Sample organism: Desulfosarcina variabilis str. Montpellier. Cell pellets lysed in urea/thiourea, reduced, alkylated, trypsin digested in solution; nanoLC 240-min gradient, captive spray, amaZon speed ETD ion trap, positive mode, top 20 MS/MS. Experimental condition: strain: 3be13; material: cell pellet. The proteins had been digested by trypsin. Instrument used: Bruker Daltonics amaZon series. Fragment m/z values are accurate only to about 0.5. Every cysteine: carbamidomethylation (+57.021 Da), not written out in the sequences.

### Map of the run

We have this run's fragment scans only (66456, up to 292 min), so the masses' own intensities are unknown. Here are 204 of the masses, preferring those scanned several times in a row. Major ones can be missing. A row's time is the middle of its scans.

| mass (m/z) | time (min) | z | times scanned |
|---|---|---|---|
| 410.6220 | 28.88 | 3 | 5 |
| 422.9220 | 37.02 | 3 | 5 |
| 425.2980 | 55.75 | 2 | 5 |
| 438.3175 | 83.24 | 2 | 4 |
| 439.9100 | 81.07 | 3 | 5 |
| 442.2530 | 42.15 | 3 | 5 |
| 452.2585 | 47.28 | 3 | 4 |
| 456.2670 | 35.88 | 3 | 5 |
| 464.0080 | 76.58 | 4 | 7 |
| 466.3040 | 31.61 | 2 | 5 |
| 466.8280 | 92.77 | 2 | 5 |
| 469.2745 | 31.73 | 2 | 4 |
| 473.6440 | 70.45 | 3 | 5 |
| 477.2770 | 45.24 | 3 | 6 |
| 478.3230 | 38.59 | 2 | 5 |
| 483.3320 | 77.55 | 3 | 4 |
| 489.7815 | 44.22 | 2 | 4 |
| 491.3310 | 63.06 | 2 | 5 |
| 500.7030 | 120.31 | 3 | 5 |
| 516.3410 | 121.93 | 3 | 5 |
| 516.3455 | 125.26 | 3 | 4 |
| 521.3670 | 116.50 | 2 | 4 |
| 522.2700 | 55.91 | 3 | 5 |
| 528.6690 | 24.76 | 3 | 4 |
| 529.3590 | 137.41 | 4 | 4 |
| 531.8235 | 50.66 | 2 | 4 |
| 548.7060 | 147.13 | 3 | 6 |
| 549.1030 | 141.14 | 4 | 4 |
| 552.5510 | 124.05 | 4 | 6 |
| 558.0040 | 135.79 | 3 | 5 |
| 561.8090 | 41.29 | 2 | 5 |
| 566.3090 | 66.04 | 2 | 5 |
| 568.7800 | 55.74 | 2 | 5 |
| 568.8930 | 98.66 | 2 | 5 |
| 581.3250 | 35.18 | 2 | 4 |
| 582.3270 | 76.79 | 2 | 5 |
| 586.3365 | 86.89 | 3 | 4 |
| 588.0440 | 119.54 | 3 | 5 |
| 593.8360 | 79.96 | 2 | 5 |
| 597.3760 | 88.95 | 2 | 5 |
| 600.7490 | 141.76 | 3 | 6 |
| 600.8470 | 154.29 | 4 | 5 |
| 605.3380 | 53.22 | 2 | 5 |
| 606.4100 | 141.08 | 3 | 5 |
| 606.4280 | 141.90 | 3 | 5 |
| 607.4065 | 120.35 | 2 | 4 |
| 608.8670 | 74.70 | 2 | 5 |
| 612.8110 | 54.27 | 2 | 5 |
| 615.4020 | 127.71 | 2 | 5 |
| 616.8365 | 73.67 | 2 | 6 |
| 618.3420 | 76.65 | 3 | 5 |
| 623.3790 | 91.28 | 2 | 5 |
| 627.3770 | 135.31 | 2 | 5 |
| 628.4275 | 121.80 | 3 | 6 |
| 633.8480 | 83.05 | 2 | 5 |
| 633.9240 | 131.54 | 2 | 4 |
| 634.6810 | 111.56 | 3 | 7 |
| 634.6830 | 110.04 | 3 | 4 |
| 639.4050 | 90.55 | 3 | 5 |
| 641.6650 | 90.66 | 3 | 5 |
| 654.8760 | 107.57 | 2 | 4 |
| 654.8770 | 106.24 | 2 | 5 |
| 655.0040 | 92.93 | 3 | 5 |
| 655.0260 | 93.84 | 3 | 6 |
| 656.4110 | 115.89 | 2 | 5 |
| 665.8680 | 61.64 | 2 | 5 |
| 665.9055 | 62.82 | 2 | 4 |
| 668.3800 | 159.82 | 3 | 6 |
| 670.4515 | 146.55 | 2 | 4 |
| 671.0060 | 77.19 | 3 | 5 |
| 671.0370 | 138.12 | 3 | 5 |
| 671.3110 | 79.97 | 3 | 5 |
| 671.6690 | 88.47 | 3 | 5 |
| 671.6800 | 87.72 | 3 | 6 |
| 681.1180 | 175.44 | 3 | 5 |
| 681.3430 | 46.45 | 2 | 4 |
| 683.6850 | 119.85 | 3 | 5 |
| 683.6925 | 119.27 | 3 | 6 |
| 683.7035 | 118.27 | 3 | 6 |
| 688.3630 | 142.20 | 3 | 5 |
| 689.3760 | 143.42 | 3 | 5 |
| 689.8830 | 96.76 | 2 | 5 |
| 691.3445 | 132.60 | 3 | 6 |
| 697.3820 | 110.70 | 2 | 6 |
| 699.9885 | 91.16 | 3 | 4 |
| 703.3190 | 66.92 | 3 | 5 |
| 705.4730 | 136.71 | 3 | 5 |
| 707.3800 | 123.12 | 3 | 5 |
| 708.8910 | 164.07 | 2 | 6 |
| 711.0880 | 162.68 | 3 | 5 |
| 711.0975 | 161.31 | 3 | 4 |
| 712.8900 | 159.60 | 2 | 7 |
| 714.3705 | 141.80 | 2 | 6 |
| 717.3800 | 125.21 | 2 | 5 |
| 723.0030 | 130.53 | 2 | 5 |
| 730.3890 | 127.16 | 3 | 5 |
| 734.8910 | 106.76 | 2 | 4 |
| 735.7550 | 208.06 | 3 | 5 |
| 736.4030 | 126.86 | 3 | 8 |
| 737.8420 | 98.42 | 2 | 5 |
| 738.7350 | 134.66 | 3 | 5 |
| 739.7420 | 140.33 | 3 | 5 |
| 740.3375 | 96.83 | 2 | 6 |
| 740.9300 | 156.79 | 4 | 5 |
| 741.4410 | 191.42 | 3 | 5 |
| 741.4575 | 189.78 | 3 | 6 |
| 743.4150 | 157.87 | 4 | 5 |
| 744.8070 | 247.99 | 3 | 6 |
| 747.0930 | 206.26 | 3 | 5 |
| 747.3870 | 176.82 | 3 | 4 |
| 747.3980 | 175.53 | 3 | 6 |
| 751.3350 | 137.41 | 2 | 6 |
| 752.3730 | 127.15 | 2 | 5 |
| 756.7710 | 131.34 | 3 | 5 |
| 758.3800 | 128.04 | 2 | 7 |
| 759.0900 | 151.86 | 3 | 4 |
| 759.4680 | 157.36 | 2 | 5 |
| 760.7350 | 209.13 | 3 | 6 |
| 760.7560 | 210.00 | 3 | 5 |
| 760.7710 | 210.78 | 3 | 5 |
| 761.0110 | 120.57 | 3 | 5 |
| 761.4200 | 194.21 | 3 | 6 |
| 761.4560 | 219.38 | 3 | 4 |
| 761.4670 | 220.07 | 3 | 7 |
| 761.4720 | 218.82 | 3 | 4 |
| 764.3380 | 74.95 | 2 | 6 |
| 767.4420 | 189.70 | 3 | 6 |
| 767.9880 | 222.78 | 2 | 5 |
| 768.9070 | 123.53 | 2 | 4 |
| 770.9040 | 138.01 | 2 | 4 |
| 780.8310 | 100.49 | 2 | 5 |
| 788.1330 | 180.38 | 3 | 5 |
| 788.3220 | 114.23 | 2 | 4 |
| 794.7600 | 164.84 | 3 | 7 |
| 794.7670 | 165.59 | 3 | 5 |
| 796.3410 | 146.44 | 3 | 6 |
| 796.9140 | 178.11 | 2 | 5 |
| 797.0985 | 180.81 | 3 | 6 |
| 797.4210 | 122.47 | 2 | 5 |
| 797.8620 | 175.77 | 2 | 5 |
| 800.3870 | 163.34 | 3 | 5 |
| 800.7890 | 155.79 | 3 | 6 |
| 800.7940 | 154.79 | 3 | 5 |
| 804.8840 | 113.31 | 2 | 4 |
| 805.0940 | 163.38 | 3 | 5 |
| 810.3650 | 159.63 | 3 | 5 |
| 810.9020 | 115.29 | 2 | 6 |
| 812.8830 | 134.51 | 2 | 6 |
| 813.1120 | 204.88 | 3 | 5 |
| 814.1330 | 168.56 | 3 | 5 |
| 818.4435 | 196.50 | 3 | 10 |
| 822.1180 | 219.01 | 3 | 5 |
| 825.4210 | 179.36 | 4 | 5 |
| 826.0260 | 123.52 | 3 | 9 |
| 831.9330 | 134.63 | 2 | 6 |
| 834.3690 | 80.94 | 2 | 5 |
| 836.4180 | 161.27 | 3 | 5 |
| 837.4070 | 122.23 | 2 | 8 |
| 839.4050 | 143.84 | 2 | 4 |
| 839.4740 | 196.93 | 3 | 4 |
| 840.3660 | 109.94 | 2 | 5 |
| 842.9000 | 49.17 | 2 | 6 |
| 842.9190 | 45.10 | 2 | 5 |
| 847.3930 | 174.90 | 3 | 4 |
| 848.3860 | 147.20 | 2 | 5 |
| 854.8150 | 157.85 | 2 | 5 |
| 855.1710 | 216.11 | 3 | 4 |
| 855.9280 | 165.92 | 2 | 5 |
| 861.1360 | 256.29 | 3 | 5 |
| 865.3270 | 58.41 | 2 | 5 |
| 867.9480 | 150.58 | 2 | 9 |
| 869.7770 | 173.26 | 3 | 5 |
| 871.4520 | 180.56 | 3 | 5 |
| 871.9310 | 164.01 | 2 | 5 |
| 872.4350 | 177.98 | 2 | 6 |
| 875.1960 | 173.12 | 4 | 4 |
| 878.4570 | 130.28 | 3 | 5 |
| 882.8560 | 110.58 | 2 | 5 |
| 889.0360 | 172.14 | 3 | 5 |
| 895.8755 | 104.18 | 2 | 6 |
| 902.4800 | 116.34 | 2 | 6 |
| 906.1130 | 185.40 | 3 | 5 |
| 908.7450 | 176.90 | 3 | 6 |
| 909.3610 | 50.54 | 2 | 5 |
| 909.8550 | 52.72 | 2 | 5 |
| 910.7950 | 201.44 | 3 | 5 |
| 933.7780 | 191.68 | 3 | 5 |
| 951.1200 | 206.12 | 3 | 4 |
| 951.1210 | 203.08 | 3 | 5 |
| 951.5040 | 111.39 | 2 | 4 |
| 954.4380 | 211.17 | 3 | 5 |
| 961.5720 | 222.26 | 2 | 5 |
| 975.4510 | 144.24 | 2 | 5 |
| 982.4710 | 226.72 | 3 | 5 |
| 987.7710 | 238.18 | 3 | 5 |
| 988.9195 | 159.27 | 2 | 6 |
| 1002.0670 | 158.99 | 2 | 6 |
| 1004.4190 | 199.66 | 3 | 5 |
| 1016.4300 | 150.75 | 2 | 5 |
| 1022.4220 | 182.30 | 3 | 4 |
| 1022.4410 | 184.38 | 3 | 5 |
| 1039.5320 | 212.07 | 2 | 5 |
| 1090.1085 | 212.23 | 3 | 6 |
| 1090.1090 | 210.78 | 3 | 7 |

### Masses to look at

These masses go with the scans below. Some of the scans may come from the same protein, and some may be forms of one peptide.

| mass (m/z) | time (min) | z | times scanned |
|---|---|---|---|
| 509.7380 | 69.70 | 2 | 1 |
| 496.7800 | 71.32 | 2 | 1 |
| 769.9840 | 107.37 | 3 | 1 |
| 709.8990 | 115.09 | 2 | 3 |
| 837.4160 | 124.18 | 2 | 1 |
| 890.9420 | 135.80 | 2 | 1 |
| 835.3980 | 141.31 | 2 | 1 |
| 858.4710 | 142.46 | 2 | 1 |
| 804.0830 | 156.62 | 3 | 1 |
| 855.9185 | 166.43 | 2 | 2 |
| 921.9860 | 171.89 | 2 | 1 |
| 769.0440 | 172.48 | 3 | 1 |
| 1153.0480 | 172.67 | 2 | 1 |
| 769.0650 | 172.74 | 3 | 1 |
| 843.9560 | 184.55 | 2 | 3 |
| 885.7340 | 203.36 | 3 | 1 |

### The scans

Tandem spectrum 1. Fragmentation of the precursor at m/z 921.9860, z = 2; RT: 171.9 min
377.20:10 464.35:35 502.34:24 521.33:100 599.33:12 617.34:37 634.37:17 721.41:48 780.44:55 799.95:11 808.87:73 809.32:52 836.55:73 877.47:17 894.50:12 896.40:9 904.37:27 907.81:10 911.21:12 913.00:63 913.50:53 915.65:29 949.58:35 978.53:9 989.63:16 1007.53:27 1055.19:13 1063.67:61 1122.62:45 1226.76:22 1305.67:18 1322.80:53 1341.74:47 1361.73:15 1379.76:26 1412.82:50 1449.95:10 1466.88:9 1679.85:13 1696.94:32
Top candidate: IIGFADYNIDSIGSMVK (prob. 99%)
From: Heterodisulfide reductase subunit A (DSCO28_47910, A0A5K7ZVE9, Desulfosarcina ovata)
Peak identities: {"y3": 377.20, "y4": 464.35, "b5": 502.34, "y5": 521.33, "b6-18": 599.33, "b6": 617.34, "y6": 634.37, "y7": 721.41, "b7": 780.44, "y15-18(2+)": 799.95, "y15(2+)": 808.87, "y8": 836.55, "b8-17": 877.47, "b8": 894.50, "parent-18(2+)": 913.00, "y9": 949.58, "b9-18": 989.63, "b9": 1007.53, "y10": 1063.67, "b10": 1122.62, "y11": 1226.76, "b12-17": 1305.67, "b12": 1322.80, "y12": 1341.74, "b13-18": 1361.73, "b13": 1379.76, "y13": 1412.82, "b14": 1466.88, "b16-17": 1679.85, "b16": 1696.94}

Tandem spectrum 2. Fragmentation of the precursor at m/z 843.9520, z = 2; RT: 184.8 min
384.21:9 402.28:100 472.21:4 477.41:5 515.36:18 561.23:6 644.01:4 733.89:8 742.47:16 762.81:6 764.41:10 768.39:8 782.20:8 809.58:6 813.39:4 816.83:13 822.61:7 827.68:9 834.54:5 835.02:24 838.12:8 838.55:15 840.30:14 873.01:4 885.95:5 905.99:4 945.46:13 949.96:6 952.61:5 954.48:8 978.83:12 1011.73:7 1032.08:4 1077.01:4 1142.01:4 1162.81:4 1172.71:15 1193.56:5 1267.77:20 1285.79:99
Top candidate: AGLGMMDGVLNLIPSAK (prob. 90%)
From: Uracil phosphoribosyltransferase (upp, A0A5K7Z5G2, Desulfosarcina widdelii)
Peak identities: {"y4-18": 384.21, "y4": 402.28, "y5": 515.36, "b6": 561.23, "y7": 742.47, "parent-18(2+)": 835.02, "y8-17": 838.55, "b10": 945.46, "y9": 954.48, "y10": 1011.73, "b12": 1172.71, "b13-18": 1267.77, "b13": 1285.79}

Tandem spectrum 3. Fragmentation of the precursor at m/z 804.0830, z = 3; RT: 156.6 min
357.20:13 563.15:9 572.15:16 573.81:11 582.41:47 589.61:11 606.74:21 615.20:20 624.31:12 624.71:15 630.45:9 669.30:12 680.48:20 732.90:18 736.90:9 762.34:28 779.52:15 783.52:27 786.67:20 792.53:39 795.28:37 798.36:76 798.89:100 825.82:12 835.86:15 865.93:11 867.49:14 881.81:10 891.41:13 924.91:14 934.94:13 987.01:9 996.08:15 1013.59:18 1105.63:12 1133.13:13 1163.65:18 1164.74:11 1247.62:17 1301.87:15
Top candidate: TTALDKLGSWSSPTGEVFLDGTK (prob. 90%)
From: Acyl-CoA dehydrogenase (acdB_3, A0A5K8A1H6, Desulfosarcina ovata)
Peak identities: {"y11(2+)": 582.41, "b12(2+)": 624.71, "b6": 630.45, "y13(2+)": 669.30, "y6": 680.48, "y21(3+)": 736.90, "y14(2+) or y7-17": 762.34, "y7": 779.52, "b8-17": 783.52, "parent-18(3+)": 798.36, "b17(2+)": 865.93, "y17(2+) or y8-17": 891.41, "b19(2+)": 996.08, "y11": 1163.65, "y11+i": 1164.74, "b12": 1247.62}

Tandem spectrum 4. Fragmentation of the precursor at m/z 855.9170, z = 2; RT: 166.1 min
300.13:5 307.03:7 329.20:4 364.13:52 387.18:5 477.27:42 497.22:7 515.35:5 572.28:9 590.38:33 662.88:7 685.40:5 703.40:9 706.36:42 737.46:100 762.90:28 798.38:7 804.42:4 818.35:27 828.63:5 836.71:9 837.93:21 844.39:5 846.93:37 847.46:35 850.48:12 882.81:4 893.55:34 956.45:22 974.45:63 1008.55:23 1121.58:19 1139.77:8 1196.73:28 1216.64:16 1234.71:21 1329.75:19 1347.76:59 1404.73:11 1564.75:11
Top candidate: DALSQGMDGVFLLGCK (prob. 99%)
From: Heterodisulfide reductase subunit A (DSCO28_47910, A0A5K7ZVE9, Desulfosarcina ovata)
Peak identities: {"b3": 300.13, "y2": 307.03, "y3": 364.13, "b4": 387.18, "y4": 477.27, "b5-18": 497.22, "b5": 515.35, "b6": 572.28, "y5": 590.38, "y12(2+)": 662.88, "b7-18": 685.40, "b7": 703.40, "y13(2+)": 706.36, "y6": 737.46, "y14(2+)": 762.90, "y15(2+)": 798.38, "b8": 818.35, "y7": 836.71, "parent-18(2+)": 846.93, "y8": 893.55, "b10-18": 956.45, "b10": 974.45, "y9": 1008.55, "b11 or y10-18": 1121.58, "y10": 1139.77, "y11": 1196.73, "b12-18": 1216.64, "b12": 1234.71, "b13-18": 1329.75, "b13": 1347.76, "b14": 1404.73, "b15": 1564.75}

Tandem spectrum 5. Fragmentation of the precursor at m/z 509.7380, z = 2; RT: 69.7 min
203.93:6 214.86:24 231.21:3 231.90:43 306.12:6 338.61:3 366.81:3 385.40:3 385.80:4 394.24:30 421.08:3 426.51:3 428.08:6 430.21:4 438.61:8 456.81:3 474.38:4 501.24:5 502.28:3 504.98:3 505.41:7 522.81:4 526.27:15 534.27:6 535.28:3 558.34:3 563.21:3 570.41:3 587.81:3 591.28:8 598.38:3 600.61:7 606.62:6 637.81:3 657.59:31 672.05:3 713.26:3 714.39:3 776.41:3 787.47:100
Top candidate: ACPVGIDMR (prob. 99%)
From: 4Fe-4S ferredoxin (DSCO28_36090, A0A5K7ZS59, Desulfosarcina ovata)
Peak identities: {"b2": 231.90, "y2": 306.12, "y7(2+)": 394.24, "y3": 421.08, "b4": 428.08, "y4": 534.27, "y5": 591.28, "b6": 598.38, "b7": 713.26, "y7": 787.47}

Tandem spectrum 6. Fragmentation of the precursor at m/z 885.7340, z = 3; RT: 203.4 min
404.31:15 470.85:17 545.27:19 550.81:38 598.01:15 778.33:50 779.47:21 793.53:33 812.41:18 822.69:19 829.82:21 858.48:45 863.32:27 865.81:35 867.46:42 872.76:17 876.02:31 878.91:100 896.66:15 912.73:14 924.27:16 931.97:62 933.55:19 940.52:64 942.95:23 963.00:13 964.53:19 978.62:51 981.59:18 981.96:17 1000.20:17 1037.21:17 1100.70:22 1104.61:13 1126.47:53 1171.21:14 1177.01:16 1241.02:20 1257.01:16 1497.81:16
Top candidate: DIGLFNGYVDSNFICFPYETQR (prob. 60%)
From: a variant or close relative of Heterodisulfide reductase subunit A (DSCO28_47910, A0A5K7ZVE9, Desulfosarcina ovata), if the peptide is right
Peak identities: {"y3": 404.31, "y7(2+)": 470.85, "y8(2+)": 550.81, "b14(2+)": 778.33, "y6": 793.53, "b15(2+)": 858.48, "b16(2+)": 931.97, "y7": 940.52, "y8": 1100.70, "b19(2+)": 1126.47, "b21(2+)": 1241.02}

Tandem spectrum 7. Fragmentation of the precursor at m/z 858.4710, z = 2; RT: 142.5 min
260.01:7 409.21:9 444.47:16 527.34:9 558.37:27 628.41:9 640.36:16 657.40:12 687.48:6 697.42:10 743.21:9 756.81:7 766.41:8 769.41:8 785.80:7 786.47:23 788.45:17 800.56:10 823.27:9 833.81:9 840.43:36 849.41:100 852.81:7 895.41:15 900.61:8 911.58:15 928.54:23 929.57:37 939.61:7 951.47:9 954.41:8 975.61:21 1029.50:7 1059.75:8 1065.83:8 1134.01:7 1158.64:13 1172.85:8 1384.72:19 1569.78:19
Top candidate: NCGLVIEAATENLALK (prob. 99%)
From: 3-hydroxyacyl-CoA dehydrogenase (DSCO28_57300, A0A5K7ZYE5, Desulfosarcina ovata)
Peak identities: {"y4": 444.47, "b5-17": 527.34, "y5": 558.37, "b6-17": 640.36, "b6": 657.40, "y6": 687.48, "b7-17": 769.41, "b7": 786.47, "y7": 788.45, "b8-17": 840.43, "parent-18(2+)": 849.41, "b9-17": 911.58, "b9": 928.54, "b10": 1029.50, "y10": 1059.75, "b11": 1158.64, "y11": 1172.85, "y13": 1384.72, "b15": 1569.78}

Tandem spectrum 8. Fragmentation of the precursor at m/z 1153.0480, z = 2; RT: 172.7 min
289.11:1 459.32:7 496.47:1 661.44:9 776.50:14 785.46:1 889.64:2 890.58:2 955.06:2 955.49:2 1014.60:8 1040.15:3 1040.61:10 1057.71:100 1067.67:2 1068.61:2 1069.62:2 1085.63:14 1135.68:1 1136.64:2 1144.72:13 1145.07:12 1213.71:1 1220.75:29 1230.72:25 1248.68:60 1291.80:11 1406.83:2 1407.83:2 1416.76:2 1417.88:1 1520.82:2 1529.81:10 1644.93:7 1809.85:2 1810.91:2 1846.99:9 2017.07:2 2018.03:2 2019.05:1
Top candidate: ILGLVCENDAYPALDMAGLNR (prob. 99%)
From: Heterodisulfide reductase subunit A (DSCO28_47910, A0A5K7ZVE9, Desulfosarcina ovata)
Peak identities: {"y4": 459.32, "b5": 496.47, "y6": 661.44, "y7": 776.50, "y8": 889.64, "y17(2+)": 955.06, "b9": 1014.60, "y19(2+)": 1040.15, "y10": 1057.71, "b10-18": 1067.67, "b10-17": 1068.61, "b10-17+i": 1069.62, "b10": 1085.63, "y11": 1220.75, "b11-18": 1230.72, "b11": 1248.68, "y12": 1291.80, "b13": 1416.76, "b13+i": 1417.88, "y14": 1520.82, "b14": 1529.81, "b15": 1644.93, "y16": 1809.85, "y16+i": 1810.91, "b17": 1846.99, "b19": 2017.07, "b19+i": 2018.03}

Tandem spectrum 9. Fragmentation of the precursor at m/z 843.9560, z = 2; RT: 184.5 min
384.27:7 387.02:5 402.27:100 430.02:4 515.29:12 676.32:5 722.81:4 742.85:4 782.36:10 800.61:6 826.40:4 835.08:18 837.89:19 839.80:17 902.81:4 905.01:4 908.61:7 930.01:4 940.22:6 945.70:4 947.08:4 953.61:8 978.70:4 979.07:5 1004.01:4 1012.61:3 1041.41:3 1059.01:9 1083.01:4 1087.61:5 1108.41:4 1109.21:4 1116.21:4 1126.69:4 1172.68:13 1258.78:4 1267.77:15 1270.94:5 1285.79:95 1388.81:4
The same precursor as scan 2 and at about the same time. Recurring here: that scan's b12, b13, y4 and y5.
Top candidate: AGLGMMDGVLNLIPSAK (prob. 99%)
From: Uracil phosphoribosyltransferase (upp, A0A5K7Z5G2, Desulfosarcina widdelii)
Peak identities: {"y4-18": 384.27, "y4": 402.27, "y5": 515.29, "b7": 676.32, "parent-18(2+)": 835.08, "b11-18": 1041.41, "y11": 1126.69, "b12": 1172.68, "b13-18": 1267.77, "b13": 1285.79, "y13": 1388.81}

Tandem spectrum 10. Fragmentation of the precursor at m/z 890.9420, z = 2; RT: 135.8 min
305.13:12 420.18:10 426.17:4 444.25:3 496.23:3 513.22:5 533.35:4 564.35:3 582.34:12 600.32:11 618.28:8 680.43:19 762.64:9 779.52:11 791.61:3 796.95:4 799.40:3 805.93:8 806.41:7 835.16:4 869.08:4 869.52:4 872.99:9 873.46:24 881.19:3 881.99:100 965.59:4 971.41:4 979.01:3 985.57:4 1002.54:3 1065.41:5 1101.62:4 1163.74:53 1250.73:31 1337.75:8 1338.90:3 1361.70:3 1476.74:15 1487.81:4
Against scan 3, this peptide measures about 629.36 Da lighter. The peaks in common include scan 3's y6, y7, y11 and y11(2+). Shifted by that mass: scan 3's b12 to 618.28 (b6 here).
Top candidate: LGSWSSPTGEVFLDGTK (prob. 99%)
From: Acyl-CoA dehydrogenase (acdB_3, A0A5K8A1H6, Desulfosarcina ovata)
Peak identities: {"y3": 305.13, "y4": 420.18, "b4-18": 426.17, "b4": 444.25, "b5-18": 513.22, "y5": 533.35, "y11(2+)": 582.34, "b6-18": 600.32, "b6": 618.28, "y6": 680.43, "y14(2+)": 762.64, "y7": 779.52, "y15-18(2+)": 796.95, "b8-17": 799.40, "y15(2+)": 805.93, "b9": 873.46, "parent-18(2+)": 881.99, "y9": 965.59, "b10": 1002.54, "b11": 1101.62, "y11": 1163.74, "y12": 1250.73, "y13": 1337.75, "y13+i": 1338.90, "b13": 1361.70, "b14": 1476.74}

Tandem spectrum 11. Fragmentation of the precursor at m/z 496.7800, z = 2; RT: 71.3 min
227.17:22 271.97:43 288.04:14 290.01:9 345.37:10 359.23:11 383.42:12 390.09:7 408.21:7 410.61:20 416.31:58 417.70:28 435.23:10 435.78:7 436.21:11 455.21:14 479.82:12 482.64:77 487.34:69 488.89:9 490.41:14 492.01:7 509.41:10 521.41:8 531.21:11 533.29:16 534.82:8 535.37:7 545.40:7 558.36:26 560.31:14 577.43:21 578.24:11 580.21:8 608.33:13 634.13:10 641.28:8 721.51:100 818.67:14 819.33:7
Top candidate: TGIYAAGAIR (prob. 99%)
From: Heterodisulfide reductase subunit A (DSCO28_47910, A0A5K7ZVE9, Desulfosarcina ovata)
Peak identities: {"b3": 271.97, "y2": 288.04, "y3": 359.23, "y4": 416.31, "y8(2+)": 417.70, "b4": 435.23, "y5": 487.34, "y6": 558.36, "b6": 577.43, "b6+i": 578.24, "y7": 721.51, "b9": 818.67}

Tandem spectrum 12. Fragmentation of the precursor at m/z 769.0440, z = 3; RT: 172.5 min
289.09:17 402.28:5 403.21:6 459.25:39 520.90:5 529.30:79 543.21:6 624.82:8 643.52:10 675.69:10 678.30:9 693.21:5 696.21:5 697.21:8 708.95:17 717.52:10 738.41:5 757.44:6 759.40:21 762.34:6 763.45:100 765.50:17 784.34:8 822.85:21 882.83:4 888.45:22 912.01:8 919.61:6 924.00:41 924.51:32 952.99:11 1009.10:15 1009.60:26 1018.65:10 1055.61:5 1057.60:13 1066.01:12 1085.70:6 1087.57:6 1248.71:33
Same neutral mass as scan 8, at another charge and at about the same time. Shared peaks include scan 8's b10, b11, y4 and y10.
Top candidate: ILGLVCENDAYPALDMAGLNR (prob. 90%)
From: Heterodisulfide reductase subunit A (DSCO28_47910, A0A5K7ZVE9, Desulfosarcina ovata)
Peak identities: {"y2": 289.09, "y3": 402.28, "y4": 459.25, "y10(2+)": 529.30, "b10(2+)": 543.21, "b11(2+)": 624.82, "b13(2+)": 708.95, "a7": 757.44, "y7-17": 759.40, "parent-18(3+)": 763.45, "b14(2+)": 765.50, "b15(2+)": 822.85, "b16(2+)": 888.45, "b17(2+)": 924.00, "b19(2+)": 1009.10, "y10": 1057.60, "b20(2+)": 1066.01, "b10": 1085.70, "y20-18(2+)": 1087.57, "b11": 1248.71}

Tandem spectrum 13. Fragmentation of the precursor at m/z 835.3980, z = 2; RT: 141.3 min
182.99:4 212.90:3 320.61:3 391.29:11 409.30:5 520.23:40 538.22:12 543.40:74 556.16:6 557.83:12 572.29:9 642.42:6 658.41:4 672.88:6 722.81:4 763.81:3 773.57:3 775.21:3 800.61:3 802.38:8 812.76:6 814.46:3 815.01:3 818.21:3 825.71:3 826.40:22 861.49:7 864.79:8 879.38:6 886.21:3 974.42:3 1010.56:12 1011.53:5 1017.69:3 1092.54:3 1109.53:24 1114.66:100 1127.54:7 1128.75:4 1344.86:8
Top candidate: EPVTEPDEMVPLWK (prob. 99%)
From: Oxidoreductase (DSCO28_12570, A0A5K7ZII2, Desulfosarcina ovata)
Peak identities: {"b4-18": 409.30, "b5-18": 538.22, "y4": 543.40, "y9(2+)": 557.83, "y5": 642.42, "y11(2+)": 672.88, "y6": 773.57, "parent-18(2+)": 826.40, "b8-18": 879.38, "b9-18": 1010.56, "b9-18+i": 1011.53, "y8": 1017.69, "b10-18": 1109.53, "y9": 1114.66, "b10": 1127.54}

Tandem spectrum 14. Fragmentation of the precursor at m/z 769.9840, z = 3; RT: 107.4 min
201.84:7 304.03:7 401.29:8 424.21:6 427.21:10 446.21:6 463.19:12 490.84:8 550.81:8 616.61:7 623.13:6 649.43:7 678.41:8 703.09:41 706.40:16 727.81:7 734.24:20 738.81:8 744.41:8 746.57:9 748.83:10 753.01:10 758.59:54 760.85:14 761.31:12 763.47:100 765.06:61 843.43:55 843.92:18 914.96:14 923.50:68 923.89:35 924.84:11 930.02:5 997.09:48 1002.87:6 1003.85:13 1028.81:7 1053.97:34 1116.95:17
Top candidate: SNNFCCGGGGGFLQSGFKEER (prob. 99%)
From: Oxidoreductase (DSCO28_12570, A0A5K7ZII2, Desulfosarcina ovata)
Peak identities: {"b2": 201.84, "y2": 304.03, "y7(2+) or y11-18(3+)": 427.21, "b4-17": 446.21, "b4": 463.19, "y8(2+)": 490.84, "b5": 623.13, "y11(2+)": 649.43, "y19(3+)": 703.09, "y13(2+)": 706.40, "y15(2+)": 763.47, "y16(2+)": 843.43, "y17(2+)": 923.50, "y18(2+)": 997.09, "b19(2+)": 1002.87, "y19(2+)": 1053.97}

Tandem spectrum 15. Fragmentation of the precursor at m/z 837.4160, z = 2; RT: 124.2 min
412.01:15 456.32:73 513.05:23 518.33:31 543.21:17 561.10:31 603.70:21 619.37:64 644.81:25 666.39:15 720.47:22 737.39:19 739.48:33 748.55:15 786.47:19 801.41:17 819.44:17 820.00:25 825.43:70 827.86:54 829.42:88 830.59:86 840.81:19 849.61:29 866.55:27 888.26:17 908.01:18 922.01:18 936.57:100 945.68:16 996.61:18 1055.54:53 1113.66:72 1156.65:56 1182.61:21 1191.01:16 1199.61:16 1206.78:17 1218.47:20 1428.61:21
Top candidate: ILGAYGYSTEYPIAR (prob. 99%)
From: Acyl-CoA dehydrogenase (acdB_3, A0A5K8A1H6, Desulfosarcina ovata)
Peak identities: {"y4": 456.32, "b5": 518.33, "y5": 619.37, "b7-18": 720.47, "y6": 748.55, "b8": 825.43, "y7": 849.61, "y8": 936.57, "b10": 1055.54, "y10": 1156.65, "b11": 1218.47, "b13": 1428.61}

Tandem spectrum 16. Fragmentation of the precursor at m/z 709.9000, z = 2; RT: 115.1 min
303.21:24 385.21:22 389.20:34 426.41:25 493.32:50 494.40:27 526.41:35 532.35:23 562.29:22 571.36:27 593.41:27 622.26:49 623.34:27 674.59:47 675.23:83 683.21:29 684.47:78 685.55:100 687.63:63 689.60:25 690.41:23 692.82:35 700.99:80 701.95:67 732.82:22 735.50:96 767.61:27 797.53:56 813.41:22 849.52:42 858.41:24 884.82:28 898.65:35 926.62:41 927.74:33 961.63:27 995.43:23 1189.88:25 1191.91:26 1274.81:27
Top candidate: TKDLLILESQMK (prob. 99%)
From: Ferredoxin-NADP+ reductase subunit alpha (DSCW_35290, A0A5K7Z283, Desulfosarcina widdelii)
Peak identities: {"y3-17": 389.20, "y4": 493.32, "b5": 571.36, "y5": 622.26, "y5+i": 623.34, "b6": 684.47, "parent-18(2+)": 700.99, "y6": 735.50, "b7": 797.53, "b8": 926.62, "y8": 961.63, "y10": 1189.88}

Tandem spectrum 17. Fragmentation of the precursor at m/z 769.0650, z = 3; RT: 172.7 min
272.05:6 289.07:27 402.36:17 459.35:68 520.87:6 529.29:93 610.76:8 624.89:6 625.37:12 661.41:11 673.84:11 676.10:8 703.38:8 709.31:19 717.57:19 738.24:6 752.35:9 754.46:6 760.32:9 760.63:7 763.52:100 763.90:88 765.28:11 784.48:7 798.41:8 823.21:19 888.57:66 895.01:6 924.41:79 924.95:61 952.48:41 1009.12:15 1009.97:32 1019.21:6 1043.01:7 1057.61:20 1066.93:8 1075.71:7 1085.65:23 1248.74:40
Same precursor as scan 12 and at about the same time. Shared peaks include scan 12's b16(2+), b17(2+), b19(2+), y2, y3, y4, y10 and y10(2+).
Top candidate: ILGLVCENDAYPALDMAGLNR (prob. 90%)
From: Heterodisulfide reductase subunit A (DSCO28_47910, A0A5K7ZVE9, Desulfosarcina ovata)
Peak identities: {"y2": 289.07, "y3": 402.36, "y4": 459.35, "y10(2+)": 529.29, "y11(2+)": 610.76, "b11(2+)": 624.89, "y6": 661.41, "b13(2+)": 709.31, "parent-18(3+)": 763.52, "b14(2+)": 765.28, "b15(2+)": 823.21, "b16(2+)": 888.57, "b17(2+)": 924.41, "b18(2+)": 952.48, "b19(2+)": 1009.12, "y10": 1057.61, "b10": 1085.65, "b11": 1248.74}

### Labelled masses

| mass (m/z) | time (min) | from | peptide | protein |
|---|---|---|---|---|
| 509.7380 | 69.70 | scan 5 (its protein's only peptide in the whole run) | ACPVGIDMR | 4Fe-4S ferredoxin (A0A5K7ZS59) (rests on one peptide) |
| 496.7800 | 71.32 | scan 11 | TGIYAAGAIR | Heterodisulfide reductase subunit A (A0A5K7ZVE9) |
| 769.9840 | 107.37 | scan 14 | SNNFCCGGGGGFLQSGFKEER | Oxidoreductase (A0A5K7ZII2) |
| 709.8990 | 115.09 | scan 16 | TKDLLILESQMK | Ferredoxin-NADP+ reductase subunit alpha (A0A5K7Z283) |
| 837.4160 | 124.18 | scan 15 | ILGAYGYSTEYPIAR | Acyl-CoA dehydrogenase (A0A5K8A1H6) |
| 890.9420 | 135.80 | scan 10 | LGSWSSPTGEVFLDGTK | Acyl-CoA dehydrogenase (A0A5K8A1H6) |
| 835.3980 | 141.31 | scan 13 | EPVTEPDEMVPLWK | Oxidoreductase (A0A5K7ZII2) |
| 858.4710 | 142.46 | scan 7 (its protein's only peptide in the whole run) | NCGLVIEAATENLALK | 3-hydroxyacyl-CoA dehydrogenase (A0A5K7ZYE5) (rests on one peptide) |
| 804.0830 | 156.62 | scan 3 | TTALDKLGSWSSPTGEVFLDGTK | Acyl-CoA dehydrogenase (A0A5K8A1H6) |
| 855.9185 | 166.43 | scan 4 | DALSQGMDGVFLLGCK | Heterodisulfide reductase subunit A (A0A5K7ZVE9) |
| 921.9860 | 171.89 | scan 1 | IIGFADYNIDSIGSMVK | Heterodisulfide reductase subunit A (A0A5K7ZVE9) |
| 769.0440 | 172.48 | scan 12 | ILGLVCENDAYPALDMAGLNR | Heterodisulfide reductase subunit A (A0A5K7ZVE9) |
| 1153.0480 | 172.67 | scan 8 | ILGLVCENDAYPALDMAGLNR | Heterodisulfide reductase subunit A (A0A5K7ZVE9) |
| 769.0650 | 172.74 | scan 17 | ILGLVCENDAYPALDMAGLNR | Heterodisulfide reductase subunit A (A0A5K7ZVE9) |
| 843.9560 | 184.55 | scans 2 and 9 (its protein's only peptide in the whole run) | AGLGMMDGVLNLIPSAK | upp (rests on one peptide) |
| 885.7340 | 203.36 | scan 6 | DIGLFNGYVDSNFICFPYETQR (uncertain) | a variant or close relative of Heterodisulfide reductase subunit A (A0A5K7ZVE9), if the peptide is right |

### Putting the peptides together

- Scans 1, 4, 8, 11, 12 and 17: 4 peptides of Heterodisulfide reductase subunit A (DSCO28_47910, A0A5K7ZVE9, Desulfosarcina ovata). These scans cover residues 511-520, 613-629, 646-666 and 691-706 of its 778 residues. Scan 6 may belong here too.
- Scans 3, 10 and 15: 3 peptides of Acyl-CoA dehydrogenase (acdB_3, A0A5K8A1H6, Desulfosarcina ovata). These scans cover residues 197-219 and 339-353 of its 387 residues.
- Scans 13 and 14: 2 peptides of Oxidoreductase (DSCO28_12570, A0A5K7ZII2, Desulfosarcina ovata). These scans cover residues 176-189 and 338-358 of its 439 residues.